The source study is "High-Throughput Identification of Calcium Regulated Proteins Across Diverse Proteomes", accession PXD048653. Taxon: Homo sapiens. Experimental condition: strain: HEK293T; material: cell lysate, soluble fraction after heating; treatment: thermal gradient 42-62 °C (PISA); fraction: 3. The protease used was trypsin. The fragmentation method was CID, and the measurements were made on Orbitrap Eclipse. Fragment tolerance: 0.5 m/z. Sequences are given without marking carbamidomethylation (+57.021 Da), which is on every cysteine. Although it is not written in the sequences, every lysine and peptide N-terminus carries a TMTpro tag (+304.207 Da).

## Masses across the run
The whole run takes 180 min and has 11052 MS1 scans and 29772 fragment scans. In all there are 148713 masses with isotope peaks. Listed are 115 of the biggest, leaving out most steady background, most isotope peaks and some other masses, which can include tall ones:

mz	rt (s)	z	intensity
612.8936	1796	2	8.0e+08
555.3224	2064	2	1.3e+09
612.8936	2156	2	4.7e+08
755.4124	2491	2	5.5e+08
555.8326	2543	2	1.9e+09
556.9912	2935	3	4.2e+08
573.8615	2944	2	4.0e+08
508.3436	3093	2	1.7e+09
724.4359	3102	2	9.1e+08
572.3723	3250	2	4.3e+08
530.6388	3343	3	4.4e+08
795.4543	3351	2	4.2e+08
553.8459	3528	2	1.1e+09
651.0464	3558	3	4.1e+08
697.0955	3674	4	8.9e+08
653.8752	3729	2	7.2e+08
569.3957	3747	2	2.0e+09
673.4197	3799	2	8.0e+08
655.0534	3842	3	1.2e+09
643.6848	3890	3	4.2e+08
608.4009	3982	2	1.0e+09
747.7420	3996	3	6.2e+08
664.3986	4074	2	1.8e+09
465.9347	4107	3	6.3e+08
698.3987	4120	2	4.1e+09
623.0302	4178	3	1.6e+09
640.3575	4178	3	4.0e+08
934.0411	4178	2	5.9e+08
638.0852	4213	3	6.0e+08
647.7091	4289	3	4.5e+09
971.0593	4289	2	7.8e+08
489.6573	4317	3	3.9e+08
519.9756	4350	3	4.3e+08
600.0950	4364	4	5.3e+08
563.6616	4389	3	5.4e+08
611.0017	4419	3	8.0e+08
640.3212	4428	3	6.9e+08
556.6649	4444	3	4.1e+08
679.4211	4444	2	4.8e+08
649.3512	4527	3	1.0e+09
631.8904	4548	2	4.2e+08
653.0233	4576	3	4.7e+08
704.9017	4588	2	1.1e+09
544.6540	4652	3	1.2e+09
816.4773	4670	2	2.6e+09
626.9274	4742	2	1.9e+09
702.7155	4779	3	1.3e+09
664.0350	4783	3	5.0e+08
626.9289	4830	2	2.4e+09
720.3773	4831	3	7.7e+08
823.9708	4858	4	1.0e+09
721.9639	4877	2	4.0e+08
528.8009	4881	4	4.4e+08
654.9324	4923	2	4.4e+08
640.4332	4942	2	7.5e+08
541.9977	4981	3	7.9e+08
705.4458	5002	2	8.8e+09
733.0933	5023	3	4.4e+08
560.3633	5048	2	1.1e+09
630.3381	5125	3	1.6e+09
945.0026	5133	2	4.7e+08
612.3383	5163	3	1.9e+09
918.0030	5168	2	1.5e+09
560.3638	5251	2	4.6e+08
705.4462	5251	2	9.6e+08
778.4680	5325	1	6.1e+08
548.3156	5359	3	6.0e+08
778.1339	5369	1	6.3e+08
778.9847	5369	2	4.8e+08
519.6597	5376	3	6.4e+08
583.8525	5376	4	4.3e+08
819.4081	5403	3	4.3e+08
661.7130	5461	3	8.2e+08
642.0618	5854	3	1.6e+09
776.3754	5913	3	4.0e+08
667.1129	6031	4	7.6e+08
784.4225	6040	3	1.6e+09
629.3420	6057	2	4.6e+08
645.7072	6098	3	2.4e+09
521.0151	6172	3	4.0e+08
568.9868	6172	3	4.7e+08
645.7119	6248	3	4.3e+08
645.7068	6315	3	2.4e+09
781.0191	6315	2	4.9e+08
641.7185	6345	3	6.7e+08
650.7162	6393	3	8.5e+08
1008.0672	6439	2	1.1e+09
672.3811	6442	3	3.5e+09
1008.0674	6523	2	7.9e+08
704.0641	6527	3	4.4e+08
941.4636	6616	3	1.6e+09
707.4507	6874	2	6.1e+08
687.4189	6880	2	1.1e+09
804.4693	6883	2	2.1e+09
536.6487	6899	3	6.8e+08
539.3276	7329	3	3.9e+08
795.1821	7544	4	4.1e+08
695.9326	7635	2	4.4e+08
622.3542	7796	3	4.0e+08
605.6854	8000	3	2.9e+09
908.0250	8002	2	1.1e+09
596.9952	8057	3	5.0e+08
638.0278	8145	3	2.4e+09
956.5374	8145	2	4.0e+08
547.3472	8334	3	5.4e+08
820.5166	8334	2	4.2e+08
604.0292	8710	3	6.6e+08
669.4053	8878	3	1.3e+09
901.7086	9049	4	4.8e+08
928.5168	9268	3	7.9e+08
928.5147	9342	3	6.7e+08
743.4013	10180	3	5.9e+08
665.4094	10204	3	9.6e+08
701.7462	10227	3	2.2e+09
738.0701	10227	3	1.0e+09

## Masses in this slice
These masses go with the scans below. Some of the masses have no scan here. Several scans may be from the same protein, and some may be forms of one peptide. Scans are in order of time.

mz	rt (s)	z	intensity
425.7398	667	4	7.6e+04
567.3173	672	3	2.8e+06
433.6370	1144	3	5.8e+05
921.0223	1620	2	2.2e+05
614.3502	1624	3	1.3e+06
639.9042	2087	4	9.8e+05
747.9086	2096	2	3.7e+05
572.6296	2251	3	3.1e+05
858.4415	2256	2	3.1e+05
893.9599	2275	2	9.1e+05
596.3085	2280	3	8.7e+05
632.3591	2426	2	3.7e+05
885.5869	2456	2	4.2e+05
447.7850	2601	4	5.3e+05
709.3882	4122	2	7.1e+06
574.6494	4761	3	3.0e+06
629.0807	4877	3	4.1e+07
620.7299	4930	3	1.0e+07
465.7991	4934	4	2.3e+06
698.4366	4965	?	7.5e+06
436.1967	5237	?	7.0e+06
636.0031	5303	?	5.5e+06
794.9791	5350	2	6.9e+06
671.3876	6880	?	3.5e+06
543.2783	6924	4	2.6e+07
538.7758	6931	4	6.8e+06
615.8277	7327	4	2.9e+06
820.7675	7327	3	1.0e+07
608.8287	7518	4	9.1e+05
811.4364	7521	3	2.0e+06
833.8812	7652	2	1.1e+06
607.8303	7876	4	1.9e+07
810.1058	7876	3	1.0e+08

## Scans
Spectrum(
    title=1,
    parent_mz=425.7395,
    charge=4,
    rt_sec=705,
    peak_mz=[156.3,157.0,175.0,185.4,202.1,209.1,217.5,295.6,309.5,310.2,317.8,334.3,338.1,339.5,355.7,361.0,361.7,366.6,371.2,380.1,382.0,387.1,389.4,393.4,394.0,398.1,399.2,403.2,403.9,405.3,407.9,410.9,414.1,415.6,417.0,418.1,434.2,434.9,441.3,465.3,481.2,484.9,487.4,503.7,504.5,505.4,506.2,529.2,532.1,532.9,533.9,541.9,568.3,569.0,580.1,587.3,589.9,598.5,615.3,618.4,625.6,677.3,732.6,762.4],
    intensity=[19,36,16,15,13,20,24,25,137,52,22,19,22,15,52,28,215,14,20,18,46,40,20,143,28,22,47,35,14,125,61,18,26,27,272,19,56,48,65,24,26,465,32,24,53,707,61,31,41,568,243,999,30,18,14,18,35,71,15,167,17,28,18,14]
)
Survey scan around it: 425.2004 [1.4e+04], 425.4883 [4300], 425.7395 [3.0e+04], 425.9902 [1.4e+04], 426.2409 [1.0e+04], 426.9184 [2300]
Ion assignments:
441.3,y4 2+
484.9,y5 2+ +S
541.9,y6 2+ +N
598.5,y7 2+ +L
434.2,b1 +E
505.4,b2 +A
618.4,b3 +L
532.9,y6-H2O 2+
393.4,y7-H2O 3+
417.0,y8-H2O 3+
487.4,b2-H2O
361.7,y6 3+ or y3 2+
506.2,b2 13C
Best candidate: EALNSCNKR, probability 90%
Source protein: Nucleolin (NCL, P19338)

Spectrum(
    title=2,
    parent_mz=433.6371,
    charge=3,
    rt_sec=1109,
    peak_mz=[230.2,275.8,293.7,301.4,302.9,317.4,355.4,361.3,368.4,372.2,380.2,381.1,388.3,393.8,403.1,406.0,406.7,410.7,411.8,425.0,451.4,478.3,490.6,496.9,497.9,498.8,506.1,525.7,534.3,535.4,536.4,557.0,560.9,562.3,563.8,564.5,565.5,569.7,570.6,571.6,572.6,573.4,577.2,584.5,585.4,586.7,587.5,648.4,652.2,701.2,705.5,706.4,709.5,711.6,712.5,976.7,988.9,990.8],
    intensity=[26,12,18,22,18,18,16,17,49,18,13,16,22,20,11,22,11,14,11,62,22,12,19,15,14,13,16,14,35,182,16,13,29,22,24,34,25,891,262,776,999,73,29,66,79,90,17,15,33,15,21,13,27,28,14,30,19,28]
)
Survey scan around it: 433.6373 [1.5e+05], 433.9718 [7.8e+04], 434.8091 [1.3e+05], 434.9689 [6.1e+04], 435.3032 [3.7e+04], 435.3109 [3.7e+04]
Ion assignments: none
Best candidate: no confident match

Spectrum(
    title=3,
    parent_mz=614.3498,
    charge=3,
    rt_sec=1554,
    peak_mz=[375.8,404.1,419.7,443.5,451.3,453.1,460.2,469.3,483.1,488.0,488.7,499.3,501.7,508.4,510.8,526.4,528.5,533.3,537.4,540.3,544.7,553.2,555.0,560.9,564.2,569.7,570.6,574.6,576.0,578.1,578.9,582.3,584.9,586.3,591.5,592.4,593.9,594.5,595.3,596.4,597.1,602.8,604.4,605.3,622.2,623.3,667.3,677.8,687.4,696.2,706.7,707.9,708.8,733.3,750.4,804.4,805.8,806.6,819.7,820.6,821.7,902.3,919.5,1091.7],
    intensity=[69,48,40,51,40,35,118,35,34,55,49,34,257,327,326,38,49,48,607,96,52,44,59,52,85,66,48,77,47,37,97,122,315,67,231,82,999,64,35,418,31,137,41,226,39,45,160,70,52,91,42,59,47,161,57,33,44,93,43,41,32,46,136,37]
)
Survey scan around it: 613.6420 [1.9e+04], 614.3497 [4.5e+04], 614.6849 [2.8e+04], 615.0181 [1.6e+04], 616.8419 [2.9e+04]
Ion assignments:
508.4,y2 +GK
750.4,y4 +QN
806.6,b6
919.5,b7 +L
460.2,b7 2+
510.8,b8 2+ +T
1091.7,b9 +A
696.2,b12 2+ +QNG
605.3,y3-NH3
537.4,b9-H2O 2+
667.3,b11 2+ or y11-H2O 2+
733.3,y12 2+ or y4-NH3
Best candidate: ANGTSALTAQNGK, probability 99%
Source protein: Nucleolar and coiled-body phosphoprotein 1 (NOLC1, Q14978)

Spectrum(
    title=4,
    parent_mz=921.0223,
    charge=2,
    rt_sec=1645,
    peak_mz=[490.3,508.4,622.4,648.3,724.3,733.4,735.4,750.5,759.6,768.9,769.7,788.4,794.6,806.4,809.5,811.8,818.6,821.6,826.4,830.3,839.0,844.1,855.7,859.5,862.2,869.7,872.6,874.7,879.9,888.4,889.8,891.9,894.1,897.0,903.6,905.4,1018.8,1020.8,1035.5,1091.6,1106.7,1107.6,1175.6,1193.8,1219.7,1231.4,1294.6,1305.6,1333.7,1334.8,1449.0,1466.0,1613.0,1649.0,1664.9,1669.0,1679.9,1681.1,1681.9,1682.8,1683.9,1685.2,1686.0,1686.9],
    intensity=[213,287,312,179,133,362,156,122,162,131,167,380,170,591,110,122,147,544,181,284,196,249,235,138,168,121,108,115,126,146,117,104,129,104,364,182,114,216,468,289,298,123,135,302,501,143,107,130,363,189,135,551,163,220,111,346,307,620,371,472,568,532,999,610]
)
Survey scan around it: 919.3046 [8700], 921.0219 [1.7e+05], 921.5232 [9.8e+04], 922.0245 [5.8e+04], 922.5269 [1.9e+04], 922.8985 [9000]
The same neutral mass as scan 3, in a different charge state, but 2 min later. The peaks in common include scan 3's b6, b9, y2 and y4.
Ion assignments:
508.4,y2 +GK
622.4,y3 +N
750.5,y4 +Q
821.6,y5 +A
1035.5,y7 +LT
1106.7,y8 +A
1193.8,y9 +S
1466.0,y12 +NGT
733.4,y12 2+
490.3,b2 +AN
735.4,b5 +GTS
806.4,b6 +A
1091.6,b9 +LTA
1219.7,b10 +Q
1333.7,b11 +N
648.3,b4 or y10 2+
1107.6,y8 13C
Best candidate: ANGTSALTAQNGK, probability 99%
Source protein: Nucleolar and coiled-body phosphoprotein 1 (NOLC1, Q14978)

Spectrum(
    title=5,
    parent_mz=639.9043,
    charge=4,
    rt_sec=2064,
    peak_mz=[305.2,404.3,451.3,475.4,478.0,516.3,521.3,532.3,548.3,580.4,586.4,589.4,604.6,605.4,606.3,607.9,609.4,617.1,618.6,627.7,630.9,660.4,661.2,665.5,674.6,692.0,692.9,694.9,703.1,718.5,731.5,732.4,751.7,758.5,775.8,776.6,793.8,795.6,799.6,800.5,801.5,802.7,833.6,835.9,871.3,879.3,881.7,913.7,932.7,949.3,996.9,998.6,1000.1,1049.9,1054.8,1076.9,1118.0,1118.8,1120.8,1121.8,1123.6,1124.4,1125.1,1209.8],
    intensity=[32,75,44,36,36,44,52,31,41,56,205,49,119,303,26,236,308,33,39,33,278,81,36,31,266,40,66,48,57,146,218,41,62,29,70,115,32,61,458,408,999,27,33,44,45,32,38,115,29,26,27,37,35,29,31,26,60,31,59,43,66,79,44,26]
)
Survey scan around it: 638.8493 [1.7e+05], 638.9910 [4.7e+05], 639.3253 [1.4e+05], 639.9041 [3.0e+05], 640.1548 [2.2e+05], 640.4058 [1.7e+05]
Ion assignments:
451.3,y1 +K
1209.8,y6
605.4,y6 2+
913.7,y9 2+ +PSK
609.4,y9 3+
949.3,y10 2+ +A
718.5,y14 3+
404.3,b1 +V
475.4,b2 +A
532.3,b3 +G
589.4,b4 +G
660.4,b5 +A
731.5,b6 +A
674.6,b9 2+ +PSK
758.5,b11 2+ +PA
801.5,b12 2+ +S
732.4,b6 13C
Best candidate: VAGGAAPSKPASAKK, probability 99%
Source protein: Nucleolar and coiled-body phosphoprotein 1 (NOLC1, Q14978)

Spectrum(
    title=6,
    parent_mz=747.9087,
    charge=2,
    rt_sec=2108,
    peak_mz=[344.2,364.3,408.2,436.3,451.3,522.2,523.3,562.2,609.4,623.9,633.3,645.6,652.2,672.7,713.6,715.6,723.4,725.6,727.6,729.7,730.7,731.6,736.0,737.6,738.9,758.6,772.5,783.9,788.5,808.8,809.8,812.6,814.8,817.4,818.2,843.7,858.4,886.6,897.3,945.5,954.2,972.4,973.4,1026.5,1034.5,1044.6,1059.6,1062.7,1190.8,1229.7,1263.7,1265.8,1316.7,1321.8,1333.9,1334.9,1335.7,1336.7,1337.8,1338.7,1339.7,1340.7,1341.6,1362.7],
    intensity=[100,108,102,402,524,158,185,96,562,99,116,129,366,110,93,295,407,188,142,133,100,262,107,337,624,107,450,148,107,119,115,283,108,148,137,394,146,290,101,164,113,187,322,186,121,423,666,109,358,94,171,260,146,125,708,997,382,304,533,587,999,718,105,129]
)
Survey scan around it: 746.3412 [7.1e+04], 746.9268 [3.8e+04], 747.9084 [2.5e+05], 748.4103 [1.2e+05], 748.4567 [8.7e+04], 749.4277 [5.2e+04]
Ion assignments:
451.3,y1 +K
609.4,y3 +SA
772.5,y4 +Y
843.7,y5 +A
1059.6,y7 +SE
436.3,b1 +M
523.3,b2 +S
652.2,b3 +E
723.4,b4 +A
886.6,b5 +Y
973.4,b6 +S
1044.6,b7 +A
1026.5,b7-H2O
858.4,a5
945.5,a6
738.9,precursor-H2O 2+
Best candidate: MSEAYSAK, probability 99%
Source protein: Dihydropyrimidine dehydrogenase [NADP(+)] (DPYD, Q12882)

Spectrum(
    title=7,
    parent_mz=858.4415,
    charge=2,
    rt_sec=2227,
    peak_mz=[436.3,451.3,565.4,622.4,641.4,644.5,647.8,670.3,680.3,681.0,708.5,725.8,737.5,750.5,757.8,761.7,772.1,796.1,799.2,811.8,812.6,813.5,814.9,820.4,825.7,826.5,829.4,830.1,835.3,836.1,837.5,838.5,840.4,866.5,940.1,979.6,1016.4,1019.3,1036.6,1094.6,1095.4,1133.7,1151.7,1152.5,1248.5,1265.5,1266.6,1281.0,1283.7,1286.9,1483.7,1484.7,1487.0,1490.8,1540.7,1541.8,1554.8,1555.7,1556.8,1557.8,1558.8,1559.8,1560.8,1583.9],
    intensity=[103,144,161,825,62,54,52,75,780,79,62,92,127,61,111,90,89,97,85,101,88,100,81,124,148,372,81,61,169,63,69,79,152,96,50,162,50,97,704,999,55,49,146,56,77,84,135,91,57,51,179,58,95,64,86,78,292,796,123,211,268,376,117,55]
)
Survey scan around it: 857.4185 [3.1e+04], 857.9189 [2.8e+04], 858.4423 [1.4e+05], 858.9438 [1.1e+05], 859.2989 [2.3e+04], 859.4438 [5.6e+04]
Ion assignments:
451.3,y1 +K
622.4,y3 +GN
1036.6,y7
1151.7,y8 +D
436.3,b1 +M
680.3,b3 +ED
866.5,b5 +GE
1094.6,b7 +ID
1265.5,b9 +GN
1248.5,b9-NH3
838.5,a5
565.4,b2 or y2
737.5,y4 or b4
979.6,y6 or b6
1095.4,b7 13C
1152.5,y8 13C
Best candidate: MEDGEIDGNK, probability 99%
Source protein: Nucleolin (NCL, P19338)

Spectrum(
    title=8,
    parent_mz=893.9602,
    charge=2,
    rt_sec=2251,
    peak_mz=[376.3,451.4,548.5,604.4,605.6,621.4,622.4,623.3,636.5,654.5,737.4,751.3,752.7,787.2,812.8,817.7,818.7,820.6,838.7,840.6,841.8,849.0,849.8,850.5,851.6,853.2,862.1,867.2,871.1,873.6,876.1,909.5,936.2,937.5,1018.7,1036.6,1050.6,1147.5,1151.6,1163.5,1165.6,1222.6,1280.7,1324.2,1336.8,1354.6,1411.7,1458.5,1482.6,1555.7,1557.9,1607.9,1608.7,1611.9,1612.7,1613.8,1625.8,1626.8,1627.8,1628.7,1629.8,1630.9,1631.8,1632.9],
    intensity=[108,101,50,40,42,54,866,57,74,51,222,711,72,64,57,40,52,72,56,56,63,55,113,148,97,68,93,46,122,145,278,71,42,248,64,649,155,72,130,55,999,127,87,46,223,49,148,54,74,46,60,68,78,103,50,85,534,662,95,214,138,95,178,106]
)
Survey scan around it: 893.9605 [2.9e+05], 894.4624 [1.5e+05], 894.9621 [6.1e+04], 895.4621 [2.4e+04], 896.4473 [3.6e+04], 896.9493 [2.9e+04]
Against scan 7, the neutral mass is about 71.04 Da heavier. Recurring here: scan 7's y1, y3, y7 and y8. Shifted by that mass: that scan's b3 to 751.3 (b4 here), b5 to 937.5 (b6 here), b7 to 1165.6 (b8 here).
Ion assignments:
451.4,y1 +K
622.4,y3 +GN
737.4,y4 +D
850.5,y5 +I
1036.6,y7 +GE
1151.6,y8 +D
1280.7,y9 +E
1411.7,y10 +M
376.3,b1 +A
636.5,b3 +ME
751.3,b4 +D
937.5,b6 +GE
1050.6,b7 +I
1165.6,b8 +D
1222.6,b9 +G
548.5,y2-NH3
604.4,y3-H2O
1018.7,y7-H2O
1147.5,b8-H2O
909.5,a6
623.3,y3 13C
851.6,y5 13C
Best candidate: AMEDGEIDGNK, probability 99%
Source protein: Nucleolin (NCL, P19338)

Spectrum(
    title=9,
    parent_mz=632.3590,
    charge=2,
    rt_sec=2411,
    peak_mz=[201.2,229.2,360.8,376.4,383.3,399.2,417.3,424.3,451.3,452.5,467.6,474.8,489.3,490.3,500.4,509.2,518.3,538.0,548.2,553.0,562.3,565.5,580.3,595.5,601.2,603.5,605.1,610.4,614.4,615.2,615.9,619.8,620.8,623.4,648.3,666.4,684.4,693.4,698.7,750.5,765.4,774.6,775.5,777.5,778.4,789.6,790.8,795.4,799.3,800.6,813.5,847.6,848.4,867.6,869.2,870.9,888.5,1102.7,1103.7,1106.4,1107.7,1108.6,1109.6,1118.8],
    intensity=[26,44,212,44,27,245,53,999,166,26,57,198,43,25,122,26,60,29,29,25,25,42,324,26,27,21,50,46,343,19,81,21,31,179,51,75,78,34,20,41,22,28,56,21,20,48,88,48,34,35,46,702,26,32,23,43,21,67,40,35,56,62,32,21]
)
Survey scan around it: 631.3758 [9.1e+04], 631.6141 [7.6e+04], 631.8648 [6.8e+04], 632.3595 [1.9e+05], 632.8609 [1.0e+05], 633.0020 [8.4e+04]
Ion assignments: none
Best candidate: not identified

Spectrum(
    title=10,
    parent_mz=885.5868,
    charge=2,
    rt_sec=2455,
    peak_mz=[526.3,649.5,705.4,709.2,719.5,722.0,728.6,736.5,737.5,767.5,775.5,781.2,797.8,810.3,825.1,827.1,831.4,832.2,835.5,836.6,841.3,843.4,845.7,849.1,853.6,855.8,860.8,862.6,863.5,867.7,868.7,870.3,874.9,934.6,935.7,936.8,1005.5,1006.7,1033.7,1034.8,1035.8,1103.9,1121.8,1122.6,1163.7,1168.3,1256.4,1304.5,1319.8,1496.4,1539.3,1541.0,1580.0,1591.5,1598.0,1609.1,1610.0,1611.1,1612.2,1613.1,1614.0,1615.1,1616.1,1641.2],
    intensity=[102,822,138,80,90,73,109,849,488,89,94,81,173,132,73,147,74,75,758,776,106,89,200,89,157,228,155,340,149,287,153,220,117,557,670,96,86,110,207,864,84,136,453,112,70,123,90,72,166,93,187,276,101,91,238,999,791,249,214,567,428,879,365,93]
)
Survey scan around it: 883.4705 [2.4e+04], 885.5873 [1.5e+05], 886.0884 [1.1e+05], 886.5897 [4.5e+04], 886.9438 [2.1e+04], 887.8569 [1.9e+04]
Ion assignments:
649.5,y3 +PTK
736.5,y4 +S
835.5,y5 +V
934.6,y6 +V
1033.7,y7 +V
836.6,b2 +KV
935.7,b3 +V
1034.8,b4 +V
1121.8,b5 +S
1319.8,b7 +PT
1103.9,b5-H2O
1006.7,a4
936.8,b3 13C
1035.8,b4 13C
Best candidate: KVVVSPTK, probability 99%
Source protein: Nucleolin (NCL, P19338)

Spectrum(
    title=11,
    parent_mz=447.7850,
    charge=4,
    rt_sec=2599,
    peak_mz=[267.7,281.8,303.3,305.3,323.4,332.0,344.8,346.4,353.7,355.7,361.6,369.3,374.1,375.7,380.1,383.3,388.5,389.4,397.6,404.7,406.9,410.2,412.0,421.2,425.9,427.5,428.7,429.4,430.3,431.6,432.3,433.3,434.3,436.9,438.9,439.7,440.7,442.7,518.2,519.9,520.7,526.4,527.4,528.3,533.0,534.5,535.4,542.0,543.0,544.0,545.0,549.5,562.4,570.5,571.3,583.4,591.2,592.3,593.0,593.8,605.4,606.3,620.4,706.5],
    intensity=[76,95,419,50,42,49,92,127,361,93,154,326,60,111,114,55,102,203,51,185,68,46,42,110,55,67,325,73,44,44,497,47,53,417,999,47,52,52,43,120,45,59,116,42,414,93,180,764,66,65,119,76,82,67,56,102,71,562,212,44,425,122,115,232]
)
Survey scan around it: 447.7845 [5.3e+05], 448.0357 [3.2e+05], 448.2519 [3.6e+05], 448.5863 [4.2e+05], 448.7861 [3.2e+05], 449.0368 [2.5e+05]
Ion assignments:
592.3,y5 2+
535.4,b2 +MV
404.7,b5 2+ +ATT
Best candidate: MVATTKPK, probability 85%
Source protein: Nucleolar and coiled-body phosphoprotein 1 (NOLC1, Q14978)

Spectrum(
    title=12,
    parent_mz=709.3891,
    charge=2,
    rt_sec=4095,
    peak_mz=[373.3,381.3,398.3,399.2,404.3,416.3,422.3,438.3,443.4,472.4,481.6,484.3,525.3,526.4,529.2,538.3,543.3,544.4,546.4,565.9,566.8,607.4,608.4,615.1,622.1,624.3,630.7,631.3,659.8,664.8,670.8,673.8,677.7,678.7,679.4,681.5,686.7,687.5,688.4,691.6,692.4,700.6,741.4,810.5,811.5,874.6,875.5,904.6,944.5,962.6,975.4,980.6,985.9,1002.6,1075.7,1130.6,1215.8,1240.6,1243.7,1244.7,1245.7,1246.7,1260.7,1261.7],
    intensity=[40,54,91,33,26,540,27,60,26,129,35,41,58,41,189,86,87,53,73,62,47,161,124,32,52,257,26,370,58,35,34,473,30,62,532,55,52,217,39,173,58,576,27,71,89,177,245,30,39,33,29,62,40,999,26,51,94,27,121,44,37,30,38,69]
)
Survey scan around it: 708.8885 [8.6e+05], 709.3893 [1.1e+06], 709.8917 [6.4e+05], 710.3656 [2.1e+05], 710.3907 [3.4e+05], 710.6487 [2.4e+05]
Ion assignments: none
Best candidate: no peptide assigned

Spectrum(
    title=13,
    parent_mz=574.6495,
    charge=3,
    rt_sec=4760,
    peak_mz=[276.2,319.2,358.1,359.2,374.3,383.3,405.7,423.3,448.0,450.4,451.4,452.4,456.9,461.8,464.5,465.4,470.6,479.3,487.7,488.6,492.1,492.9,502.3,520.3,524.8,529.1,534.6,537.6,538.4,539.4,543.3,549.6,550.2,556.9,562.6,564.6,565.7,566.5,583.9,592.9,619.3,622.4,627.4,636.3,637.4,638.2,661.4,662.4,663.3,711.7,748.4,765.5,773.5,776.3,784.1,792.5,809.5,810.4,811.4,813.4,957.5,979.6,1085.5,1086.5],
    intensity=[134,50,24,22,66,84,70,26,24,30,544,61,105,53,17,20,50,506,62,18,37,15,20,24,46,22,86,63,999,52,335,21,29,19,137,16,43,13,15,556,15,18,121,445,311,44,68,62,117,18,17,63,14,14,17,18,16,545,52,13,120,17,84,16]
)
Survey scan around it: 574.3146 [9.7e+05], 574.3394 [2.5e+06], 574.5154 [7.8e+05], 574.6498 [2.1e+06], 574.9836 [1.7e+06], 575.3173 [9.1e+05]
Ion assignments:
451.4,y1 +K
538.4,y2 +S
637.4,y3 +V
319.2,y3 2+
765.5,y4 +Q
383.3,y4 2+
456.9,y5 2+ +F
663.3,b3 +EDN
810.4,b4 +F
405.7,b4 2+
957.5,b5 +F
479.3,b5 2+
1085.5,b6 +Q
543.3,b6 2+
592.9,b7 2+ +V
636.3,b8 2+ +S
520.3,y2-H2O
374.3,y4-H2O 2+
534.6,b6-H2O 2+
627.4,b8-H2O 2+
452.4,y1 13C
539.4,y2 13C
638.2,y3 13C
811.4,b4 13C
1086.5,b6 13C
Best candidate: EDNFFQVSK, probability 99%
Source protein: Riboflavin kinase (RFK, Q969G6)

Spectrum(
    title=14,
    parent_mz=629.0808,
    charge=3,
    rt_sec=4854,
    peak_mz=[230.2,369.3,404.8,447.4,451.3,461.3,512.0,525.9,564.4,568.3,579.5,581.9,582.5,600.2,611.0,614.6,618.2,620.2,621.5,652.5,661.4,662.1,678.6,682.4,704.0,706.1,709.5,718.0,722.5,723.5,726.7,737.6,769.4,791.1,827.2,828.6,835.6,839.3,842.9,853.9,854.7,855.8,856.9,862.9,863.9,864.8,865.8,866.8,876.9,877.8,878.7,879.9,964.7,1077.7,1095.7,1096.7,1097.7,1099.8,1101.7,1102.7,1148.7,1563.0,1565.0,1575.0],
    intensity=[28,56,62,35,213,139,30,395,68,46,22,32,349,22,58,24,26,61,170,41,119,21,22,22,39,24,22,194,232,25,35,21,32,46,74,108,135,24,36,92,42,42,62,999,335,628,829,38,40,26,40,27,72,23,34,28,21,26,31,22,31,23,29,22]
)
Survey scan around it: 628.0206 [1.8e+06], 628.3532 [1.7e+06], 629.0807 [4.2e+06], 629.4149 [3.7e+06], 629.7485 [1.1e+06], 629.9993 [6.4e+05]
Ion assignments:
451.3,y1 +K
564.4,y2 +L
621.5,y3 +G
722.5,y4 +T
835.6,y5 +L
964.7,y6 +E
1077.7,y7 +L
1148.7,y8 +A
737.6,b1 +K
369.3,b1 2+
404.8,b2 2+ +A
461.3,b3 2+ +L
525.9,b4 2+ +E
582.5,b5 2+ +L
661.4,b7 2+ +TG
718.0,b8 2+ +L
652.5,b7-H2O 2+
723.5,y4 13C
Best candidate: KALELTGLK, probability 99%
Source protein: Nucleolin (NCL, P19338)

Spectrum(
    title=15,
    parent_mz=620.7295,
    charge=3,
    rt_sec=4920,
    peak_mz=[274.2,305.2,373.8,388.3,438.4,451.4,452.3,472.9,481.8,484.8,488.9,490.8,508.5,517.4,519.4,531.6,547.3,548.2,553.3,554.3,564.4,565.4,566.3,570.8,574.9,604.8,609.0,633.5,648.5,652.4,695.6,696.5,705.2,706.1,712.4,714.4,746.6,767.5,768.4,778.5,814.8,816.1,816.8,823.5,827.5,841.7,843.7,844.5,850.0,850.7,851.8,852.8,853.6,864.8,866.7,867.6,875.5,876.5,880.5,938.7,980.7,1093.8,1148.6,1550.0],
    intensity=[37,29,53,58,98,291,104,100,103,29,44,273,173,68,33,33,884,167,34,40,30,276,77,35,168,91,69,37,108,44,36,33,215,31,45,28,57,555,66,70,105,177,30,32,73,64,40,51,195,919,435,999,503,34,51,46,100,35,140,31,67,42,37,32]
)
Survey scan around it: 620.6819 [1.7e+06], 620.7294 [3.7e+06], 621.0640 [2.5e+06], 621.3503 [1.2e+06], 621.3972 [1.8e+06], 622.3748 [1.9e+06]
Ion assignments:
451.4,y1 +K
980.7,y3 +PK
490.8,y3 2+
1093.8,y4 +L
547.3,y4 2+
604.8,y5 2+ +D
705.2,y7 2+ +TV
553.3,b2 +FT
652.4,b3 +V
767.5,b4 +D
880.5,b5 +L
866.7,y2-NH3
768.4,b4 13C
Best candidate: FTVDLPKK, probability 99%
Source protein: Eukaryotic peptide chain release factor subunit 1 (ETF1, P62495)

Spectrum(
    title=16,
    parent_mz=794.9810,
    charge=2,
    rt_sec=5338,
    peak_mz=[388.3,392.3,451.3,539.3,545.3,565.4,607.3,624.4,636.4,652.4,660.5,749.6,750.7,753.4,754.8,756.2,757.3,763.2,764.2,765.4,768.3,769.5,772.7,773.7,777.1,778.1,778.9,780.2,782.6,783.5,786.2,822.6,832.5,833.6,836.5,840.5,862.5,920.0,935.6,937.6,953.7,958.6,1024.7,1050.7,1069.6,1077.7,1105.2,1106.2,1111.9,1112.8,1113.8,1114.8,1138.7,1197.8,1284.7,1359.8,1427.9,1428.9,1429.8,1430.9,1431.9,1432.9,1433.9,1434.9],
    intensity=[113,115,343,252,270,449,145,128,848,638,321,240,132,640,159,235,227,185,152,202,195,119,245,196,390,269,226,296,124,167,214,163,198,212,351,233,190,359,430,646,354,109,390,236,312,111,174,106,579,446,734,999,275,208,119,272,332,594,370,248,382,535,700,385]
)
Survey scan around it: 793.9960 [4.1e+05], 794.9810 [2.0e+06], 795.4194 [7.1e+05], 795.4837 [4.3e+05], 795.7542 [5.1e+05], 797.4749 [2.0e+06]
Ion assignments:
451.3,y1 +K
565.4,y2 +N
636.4,y3 +A
749.6,y4 +I
836.5,y5 +S
937.6,y6 +T
1050.7,y7 +I
1197.8,y8 +F
392.3,b1 +S
539.3,b2 +F
652.4,b3 +I
753.4,b4 +T
840.5,b5 +S
953.7,b6 +I
1024.7,b7 +A
1138.7,b8 +N
822.6,b5-H2O
935.6,b6-H2O
624.4,a3
786.2,precursor-H2O 2+
750.7,y4 13C
Best candidate: SFITSIANK, probability 99%
Source protein: Dihydropyrimidine dehydrogenase [NADP(+)] (DPYD, Q12882)

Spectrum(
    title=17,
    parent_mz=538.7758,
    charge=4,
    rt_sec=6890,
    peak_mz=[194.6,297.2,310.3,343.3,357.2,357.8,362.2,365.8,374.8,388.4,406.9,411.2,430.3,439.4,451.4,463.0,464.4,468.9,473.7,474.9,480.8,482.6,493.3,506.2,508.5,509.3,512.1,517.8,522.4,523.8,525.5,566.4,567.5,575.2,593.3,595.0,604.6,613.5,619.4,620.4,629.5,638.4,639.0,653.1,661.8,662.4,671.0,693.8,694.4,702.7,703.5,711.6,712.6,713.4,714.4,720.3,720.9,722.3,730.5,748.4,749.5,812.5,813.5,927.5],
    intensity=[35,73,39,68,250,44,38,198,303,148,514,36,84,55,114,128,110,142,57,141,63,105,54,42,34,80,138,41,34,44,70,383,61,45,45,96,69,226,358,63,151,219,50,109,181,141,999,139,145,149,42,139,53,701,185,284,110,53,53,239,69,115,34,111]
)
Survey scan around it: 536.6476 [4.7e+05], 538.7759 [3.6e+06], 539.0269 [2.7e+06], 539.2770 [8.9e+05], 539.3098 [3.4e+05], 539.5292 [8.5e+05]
Ion assignments:
451.4,y1 +K
522.4,y2 +A
619.4,y3 +D(-h2o)
310.3,y3 2+
748.4,y4 +E
374.8,y4 2+
439.4,y5 2+ +E
613.5,y8 2+ +FNS
671.0,y9 2+ +D
720.3,y10 2+ +V
362.2,b1 +G
509.3,b2 +F
566.4,b3 +G
713.4,b4 +F
812.5,b5 +V
406.9,b5 2+
927.5,b6 +D
595.0,b8 2+ +FN
638.4,b9 2+ +S
730.5,y4-H2O
711.6,y10-H2O 2+
629.5,b9-H2O 2+
567.5,b3 13C
620.4,y3 13C
714.4,b4 13C
749.5,y4 13C
813.5,b5 13C
Best candidate: GFGFVDFNSEED(-h2o)AK, probability 85%
Source protein: Nucleolin (NCL, P19338)

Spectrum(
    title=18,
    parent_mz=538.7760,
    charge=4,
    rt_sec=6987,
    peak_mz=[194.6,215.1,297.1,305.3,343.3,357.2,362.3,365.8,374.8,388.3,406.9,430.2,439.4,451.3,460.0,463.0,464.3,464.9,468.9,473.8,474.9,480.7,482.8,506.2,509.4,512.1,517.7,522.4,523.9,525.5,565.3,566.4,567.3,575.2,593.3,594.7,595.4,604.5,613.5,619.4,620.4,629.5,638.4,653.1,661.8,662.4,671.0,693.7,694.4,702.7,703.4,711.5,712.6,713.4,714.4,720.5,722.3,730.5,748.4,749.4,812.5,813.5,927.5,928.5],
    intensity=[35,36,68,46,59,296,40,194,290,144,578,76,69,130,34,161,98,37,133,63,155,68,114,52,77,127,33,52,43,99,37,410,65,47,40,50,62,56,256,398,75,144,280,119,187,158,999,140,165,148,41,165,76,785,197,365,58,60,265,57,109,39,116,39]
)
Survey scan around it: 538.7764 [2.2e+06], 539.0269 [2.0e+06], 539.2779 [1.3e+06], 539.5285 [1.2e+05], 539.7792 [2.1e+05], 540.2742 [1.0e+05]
The same precursor as scan 17, but 2 min later. Recurring here: scan 17's y1, y2, y3, y4, y4 2+, y8 2+, y9 2+ and y10 2+.
Ion assignments:
451.3,y1 +K
522.4,y2 +A
619.4,y3 +D(-h2o)
748.4,y4 +E
374.8,y4 2+
482.8,y6 2+ +SE
613.5,y8 2+ +FN
671.0,y9 2+ +D
720.5,y10 2+ +V
362.3,b1 +G
509.4,b2 +F
566.4,b3 +G
713.4,b4 +F
357.2,b4 2+
812.5,b5 +V
406.9,b5 2+
927.5,b6 +D
464.3,b6 2+
638.4,b9 2+ +FNS
730.5,y4-H2O
661.8,y9-H2O 2+
711.5,y10-H2O 2+
629.5,b9-H2O 2+
567.3,b3 13C
620.4,y3 13C
714.4,b4 13C
749.4,y4 13C
928.5,b6 13C
Best candidate: GFGFVDFNSEED(-h2o)AK, probability 75%; else GFGFVDFNSEE(-h2o)DAK, probability 10%
Source protein: Nucleolin (NCL, P19338)

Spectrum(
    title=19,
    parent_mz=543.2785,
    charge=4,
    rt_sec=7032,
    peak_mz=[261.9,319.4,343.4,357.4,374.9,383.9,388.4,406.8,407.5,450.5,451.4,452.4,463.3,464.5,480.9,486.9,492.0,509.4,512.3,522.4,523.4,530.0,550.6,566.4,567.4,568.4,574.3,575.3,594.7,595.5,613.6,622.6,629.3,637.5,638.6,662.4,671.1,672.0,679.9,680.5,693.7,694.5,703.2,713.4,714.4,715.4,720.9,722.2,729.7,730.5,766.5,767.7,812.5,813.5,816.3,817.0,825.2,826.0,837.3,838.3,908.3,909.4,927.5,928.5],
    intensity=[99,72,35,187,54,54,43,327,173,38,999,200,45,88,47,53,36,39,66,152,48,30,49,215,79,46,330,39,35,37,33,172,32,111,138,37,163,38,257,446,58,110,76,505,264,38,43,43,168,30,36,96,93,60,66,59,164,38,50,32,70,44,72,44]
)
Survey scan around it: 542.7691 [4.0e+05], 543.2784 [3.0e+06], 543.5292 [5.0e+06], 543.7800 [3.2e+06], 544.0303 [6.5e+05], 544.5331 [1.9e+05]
Compared with scan 17, this peptide measures about 18.01 Da heavier. The peaks in common include scan 17's b3, b4, b5, b5 2+, b6, b9 2+, y1 and y2. Moved by the same mass, divided by the ion's charge: scan 17's y3 to 637.5, y4 to 766.5, y8 2+ to 622.6, y9 2+ to 679.9, y10 2+ to 729.7.
Ion assignments:
451.4,y1 +K
522.4,y2 +A
261.9,y2 2+
637.5,y3 +D
766.5,y4 +E
622.6,y8 2+
679.9,y9 2+ +D
729.7,y10 2+ +V
509.4,b2 +GF
566.4,b3 +G
713.4,b4 +F
357.4,b4 2+
812.5,b5 +V
406.8,b5 2+
927.5,b6 +D
464.5,b6 2+
638.6,b9 2+ +FNS
767.7,b11 2+ +EE
825.2,b12 2+ +D
452.4,y1 13C
523.4,y2 13C
567.4,b3 13C
714.4,b4 13C
813.5,b5 13C
928.5,b6 13C
Best candidate: GFGFVDFNSEEDAK, probability 99%
Source protein: Nucleolin (NCL, P19338)

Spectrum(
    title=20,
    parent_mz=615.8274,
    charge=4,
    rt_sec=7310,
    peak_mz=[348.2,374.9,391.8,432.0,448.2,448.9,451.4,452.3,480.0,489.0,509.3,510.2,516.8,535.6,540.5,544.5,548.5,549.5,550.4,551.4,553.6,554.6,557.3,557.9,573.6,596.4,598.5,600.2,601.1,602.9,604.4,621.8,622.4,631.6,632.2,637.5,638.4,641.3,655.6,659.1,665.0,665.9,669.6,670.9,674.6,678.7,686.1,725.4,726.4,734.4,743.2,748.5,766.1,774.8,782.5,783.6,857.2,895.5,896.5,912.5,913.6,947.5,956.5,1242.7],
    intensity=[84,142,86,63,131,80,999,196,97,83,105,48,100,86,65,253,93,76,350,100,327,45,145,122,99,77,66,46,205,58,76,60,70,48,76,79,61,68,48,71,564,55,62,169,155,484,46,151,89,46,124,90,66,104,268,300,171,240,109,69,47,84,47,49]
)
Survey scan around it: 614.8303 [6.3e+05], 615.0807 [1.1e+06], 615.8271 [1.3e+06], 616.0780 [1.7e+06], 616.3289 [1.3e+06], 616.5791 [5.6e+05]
Ion assignments:
451.4,y1 +K
550.4,y2 +V
748.5,y4 +PT
374.9,y4 2+
489.0,y6 2+ +NN
553.6,y7 2+ +E
674.6,y9 2+ +EI
783.6,y10 2+ +W(diox)
509.3,b2 +GF
596.4,b3 +S
725.4,b4 +E
782.5,b5 +G
391.8,b5 2+
895.5,b6 +L
448.2,b6 2+
557.3,b7 2+ +W(diox)
1242.7,b8 +E
621.8,b8 2+
678.7,b9 2+ +I
743.2,b10 2+ +E
857.2,b12 2+ +NN
669.6,b9-H2O 2+
452.3,y1 13C
510.2,b2 13C
551.4,y2 13C
726.4,b4 13C
896.5,b6 13C
Best candidate: GFSEGLW(diox)EIENNPTVK, probability 90%
Source protein: Hepatoma-derived growth factor (HDGF, P51858)

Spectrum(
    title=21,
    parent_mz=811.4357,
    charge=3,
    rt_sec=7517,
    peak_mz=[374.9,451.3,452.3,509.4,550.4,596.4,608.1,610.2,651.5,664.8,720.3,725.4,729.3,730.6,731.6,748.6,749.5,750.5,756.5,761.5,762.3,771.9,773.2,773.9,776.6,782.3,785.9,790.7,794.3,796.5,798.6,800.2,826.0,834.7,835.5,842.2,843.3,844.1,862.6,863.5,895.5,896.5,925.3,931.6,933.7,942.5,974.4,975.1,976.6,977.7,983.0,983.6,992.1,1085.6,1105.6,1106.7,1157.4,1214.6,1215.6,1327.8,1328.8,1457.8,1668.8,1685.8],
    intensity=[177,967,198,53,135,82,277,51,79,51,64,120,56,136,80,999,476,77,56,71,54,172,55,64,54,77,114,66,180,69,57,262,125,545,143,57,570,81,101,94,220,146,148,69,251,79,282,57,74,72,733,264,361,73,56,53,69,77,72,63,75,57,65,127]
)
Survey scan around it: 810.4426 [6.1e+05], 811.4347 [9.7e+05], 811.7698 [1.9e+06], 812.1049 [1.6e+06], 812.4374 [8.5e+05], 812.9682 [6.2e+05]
Against scan 20, this peptide measures about 28.00 Da lighter. Shared peaks include that scan's b2, b3, b4, b6, y1, y2, y4 and y4 2+. Moved by the same mass, divided by the ion's charge: that scan's b8 to 1214.6, b8 2+ to 608.1, b12 2+ to 843.3.
Ion assignments:
451.3,y1 +K
550.4,y2 +V
651.5,y3 +T
748.6,y4 +P
374.9,y4 2+
862.6,y5 +N
976.6,y6 +N
1105.6,y7 +E
826.0,y11 2+
509.4,b2 +GF
596.4,b3 +S
725.4,b4 +E
895.5,b6 +GL
1085.6,b7 +W(kyn)
1214.6,b8 +E
608.1,b8 2+
1327.8,b9 +I
785.9,b11 2+ +EN
843.3,b12 2+ +N
730.6,y4-H2O
452.3,y1 13C
731.6,y4-H2O 13C
749.5,y4 13C
896.5,b6 13C
1215.6,b8 13C
Best candidate: GFSEGLW(kyn)EIENNPTVK, probability 90%
Source protein: Hepatoma-derived growth factor (HDGF, P51858)

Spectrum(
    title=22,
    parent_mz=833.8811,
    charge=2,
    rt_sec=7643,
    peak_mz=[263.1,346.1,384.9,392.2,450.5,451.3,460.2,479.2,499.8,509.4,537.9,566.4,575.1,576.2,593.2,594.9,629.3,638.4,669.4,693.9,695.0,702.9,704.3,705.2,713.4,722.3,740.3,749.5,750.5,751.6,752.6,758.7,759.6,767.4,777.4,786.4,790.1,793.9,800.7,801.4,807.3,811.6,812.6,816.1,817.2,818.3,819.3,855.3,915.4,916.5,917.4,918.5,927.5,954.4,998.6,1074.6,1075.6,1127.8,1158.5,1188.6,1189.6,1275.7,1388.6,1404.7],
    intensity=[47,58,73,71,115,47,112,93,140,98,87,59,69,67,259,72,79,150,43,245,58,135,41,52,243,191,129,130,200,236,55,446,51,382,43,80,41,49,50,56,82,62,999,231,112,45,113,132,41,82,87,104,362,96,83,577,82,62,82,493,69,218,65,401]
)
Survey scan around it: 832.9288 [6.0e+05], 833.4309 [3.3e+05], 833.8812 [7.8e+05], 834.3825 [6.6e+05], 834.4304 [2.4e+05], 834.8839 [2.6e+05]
Compared with scan 19, this peptide measures about 503.34 Da lighter. Recurring here: that scan's b2, b3, b4, b5 and b6. Shifted by that mass: scan 19's y4 to 263.1 (y2 here).
Ion assignments:
263.1,y2 +ED
392.2,y3 +E
479.2,y4 +S
593.2,y5 +N
740.3,y6 +F
855.3,y7 +D
954.4,y8 +V
1158.5,y10 +GF
509.4,b2 +GF
566.4,b3 +G
713.4,b4 +F
812.6,b5 +V
927.5,b6 +D
1074.6,b7 +F
1188.6,b8 +N
1275.7,b9 +S
1404.7,b10 +E
575.1,y5-H2O
722.3,y6-H2O
1075.6,b7 13C
1189.6,b8 13C
Best candidate: GFGFVDFNSEED, probability 99%
Source protein: Nucleolin (NCL, P19338)

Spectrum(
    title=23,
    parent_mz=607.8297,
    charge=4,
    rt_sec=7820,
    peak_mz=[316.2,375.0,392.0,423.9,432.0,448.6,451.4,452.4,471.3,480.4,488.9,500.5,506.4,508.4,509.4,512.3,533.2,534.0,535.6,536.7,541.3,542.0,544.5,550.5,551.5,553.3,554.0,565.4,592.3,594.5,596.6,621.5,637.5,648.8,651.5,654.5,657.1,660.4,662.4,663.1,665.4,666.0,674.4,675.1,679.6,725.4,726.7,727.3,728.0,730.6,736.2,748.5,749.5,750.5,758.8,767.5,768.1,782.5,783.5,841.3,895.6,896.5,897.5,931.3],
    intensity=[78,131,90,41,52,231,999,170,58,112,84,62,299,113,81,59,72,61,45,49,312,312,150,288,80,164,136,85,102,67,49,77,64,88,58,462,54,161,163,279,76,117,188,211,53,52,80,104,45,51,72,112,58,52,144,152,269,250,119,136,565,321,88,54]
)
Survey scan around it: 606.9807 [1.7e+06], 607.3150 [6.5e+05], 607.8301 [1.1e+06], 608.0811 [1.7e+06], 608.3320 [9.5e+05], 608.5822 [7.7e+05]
Against scan 21, the neutral mass is about 4.00 Da lighter. Shared peaks include that scan's b3, b4, b6, y1, y2, y3, y4 and y4 2+. Moved by the same mass, divided by the ion's charge: that scan's b12 2+ to 841.3.
Ion assignments:
451.4,y1 +K
550.5,y2 +V
651.5,y3 +T
748.5,y4 +P
375.0,y4 2+
432.0,y5 2+ +N
488.9,y6 2+ +N
553.3,y7 2+ +E
674.4,y9 2+ +EI
767.5,y10 2+ +W
596.6,b3 +GFS
725.4,b4 +E
782.5,b5 +G
895.6,b6 +L
541.3,b7 2+ +W
662.4,b9 2+ +EI
727.3,b10 2+ +E
841.3,b12 2+ +NN
730.6,y4-H2O
452.4,y1 13C
551.5,y2 13C
749.5,y4 13C
783.5,b5 13C
896.5,b6 13C
Best candidate: GFSEGLWEIENNPTVK, probability 99%
Source protein: Hepatoma-derived growth factor (HDGF, P51858)

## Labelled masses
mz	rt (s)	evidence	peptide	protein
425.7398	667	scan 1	EALNSCNKR	NCL
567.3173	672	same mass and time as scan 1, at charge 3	EALNSCNKR	NCL
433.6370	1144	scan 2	unknown	-
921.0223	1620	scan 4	ANGTSALTAQNGK	NOLC1
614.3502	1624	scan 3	ANGTSALTAQNGK	NOLC1
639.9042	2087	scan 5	VAGGAAPSKPASAKK	NOLC1
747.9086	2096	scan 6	MSEAYSAK	DPYD
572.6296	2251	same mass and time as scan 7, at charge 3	MEDGEIDGNK	NCL
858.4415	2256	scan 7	MEDGEIDGNK	NCL
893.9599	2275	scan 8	AMEDGEIDGNK	NCL
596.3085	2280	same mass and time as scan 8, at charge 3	AMEDGEIDGNK	NCL
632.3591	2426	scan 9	unknown	-
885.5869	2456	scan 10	KVVVSPTK	NCL
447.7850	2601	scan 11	MVATTKPK	NOLC1
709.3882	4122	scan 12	unknown	-
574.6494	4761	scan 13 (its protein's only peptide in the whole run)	EDNFFQVSK	RFK (rests on one peptide)
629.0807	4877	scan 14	KALELTGLK	NCL
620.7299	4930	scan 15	FTVDLPKK	ETF1
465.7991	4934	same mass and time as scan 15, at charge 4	FTVDLPKK	ETF1
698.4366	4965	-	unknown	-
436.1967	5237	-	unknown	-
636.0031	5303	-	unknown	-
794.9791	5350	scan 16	SFITSIANK	DPYD
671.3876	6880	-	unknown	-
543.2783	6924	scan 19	GFGFVDFNSEEDAK	NCL
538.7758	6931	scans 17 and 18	GFGFVDFNSEED(-h2o)AK	NCL
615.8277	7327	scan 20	GFSEGLW(diox)EIENNPTVK	HDGF
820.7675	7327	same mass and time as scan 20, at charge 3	GFSEGLW(diox)EIENNPTVK	HDGF
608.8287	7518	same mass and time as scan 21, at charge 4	GFSEGLW(kyn)EIENNPTVK	HDGF
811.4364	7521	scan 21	GFSEGLW(kyn)EIENNPTVK	HDGF
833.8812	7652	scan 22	GFGFVDFNSEED	NCL
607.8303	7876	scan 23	GFSEGLWEIENNPTVK	HDGF
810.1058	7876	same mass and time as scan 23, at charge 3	GFSEGLWEIENNPTVK	HDGF

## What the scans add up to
- Scans 1, 7, 8, 10, 14, 17, 18, 19 and 22: 7 peptides of Nucleolin (NCL, P19338). These scans cover residues 63-70, 362-370, 538-546, 611-624 and 629-639 of its 710 residues.
- Scans 3, 4, 5 and 11: 3 peptides of Nucleolar and coiled-body phosphoprotein 1 (NOLC1, Q14978). These scans cover residues 441-448, 497-511 and 546-558 of its 699 residues.
- Scans 6 and 16: 2 peptides of Dihydropyrimidine dehydrogenase [NADP(+)] (DPYD, Q12882). These scans cover residues 99-107 and 182-189 of its 1025 residues.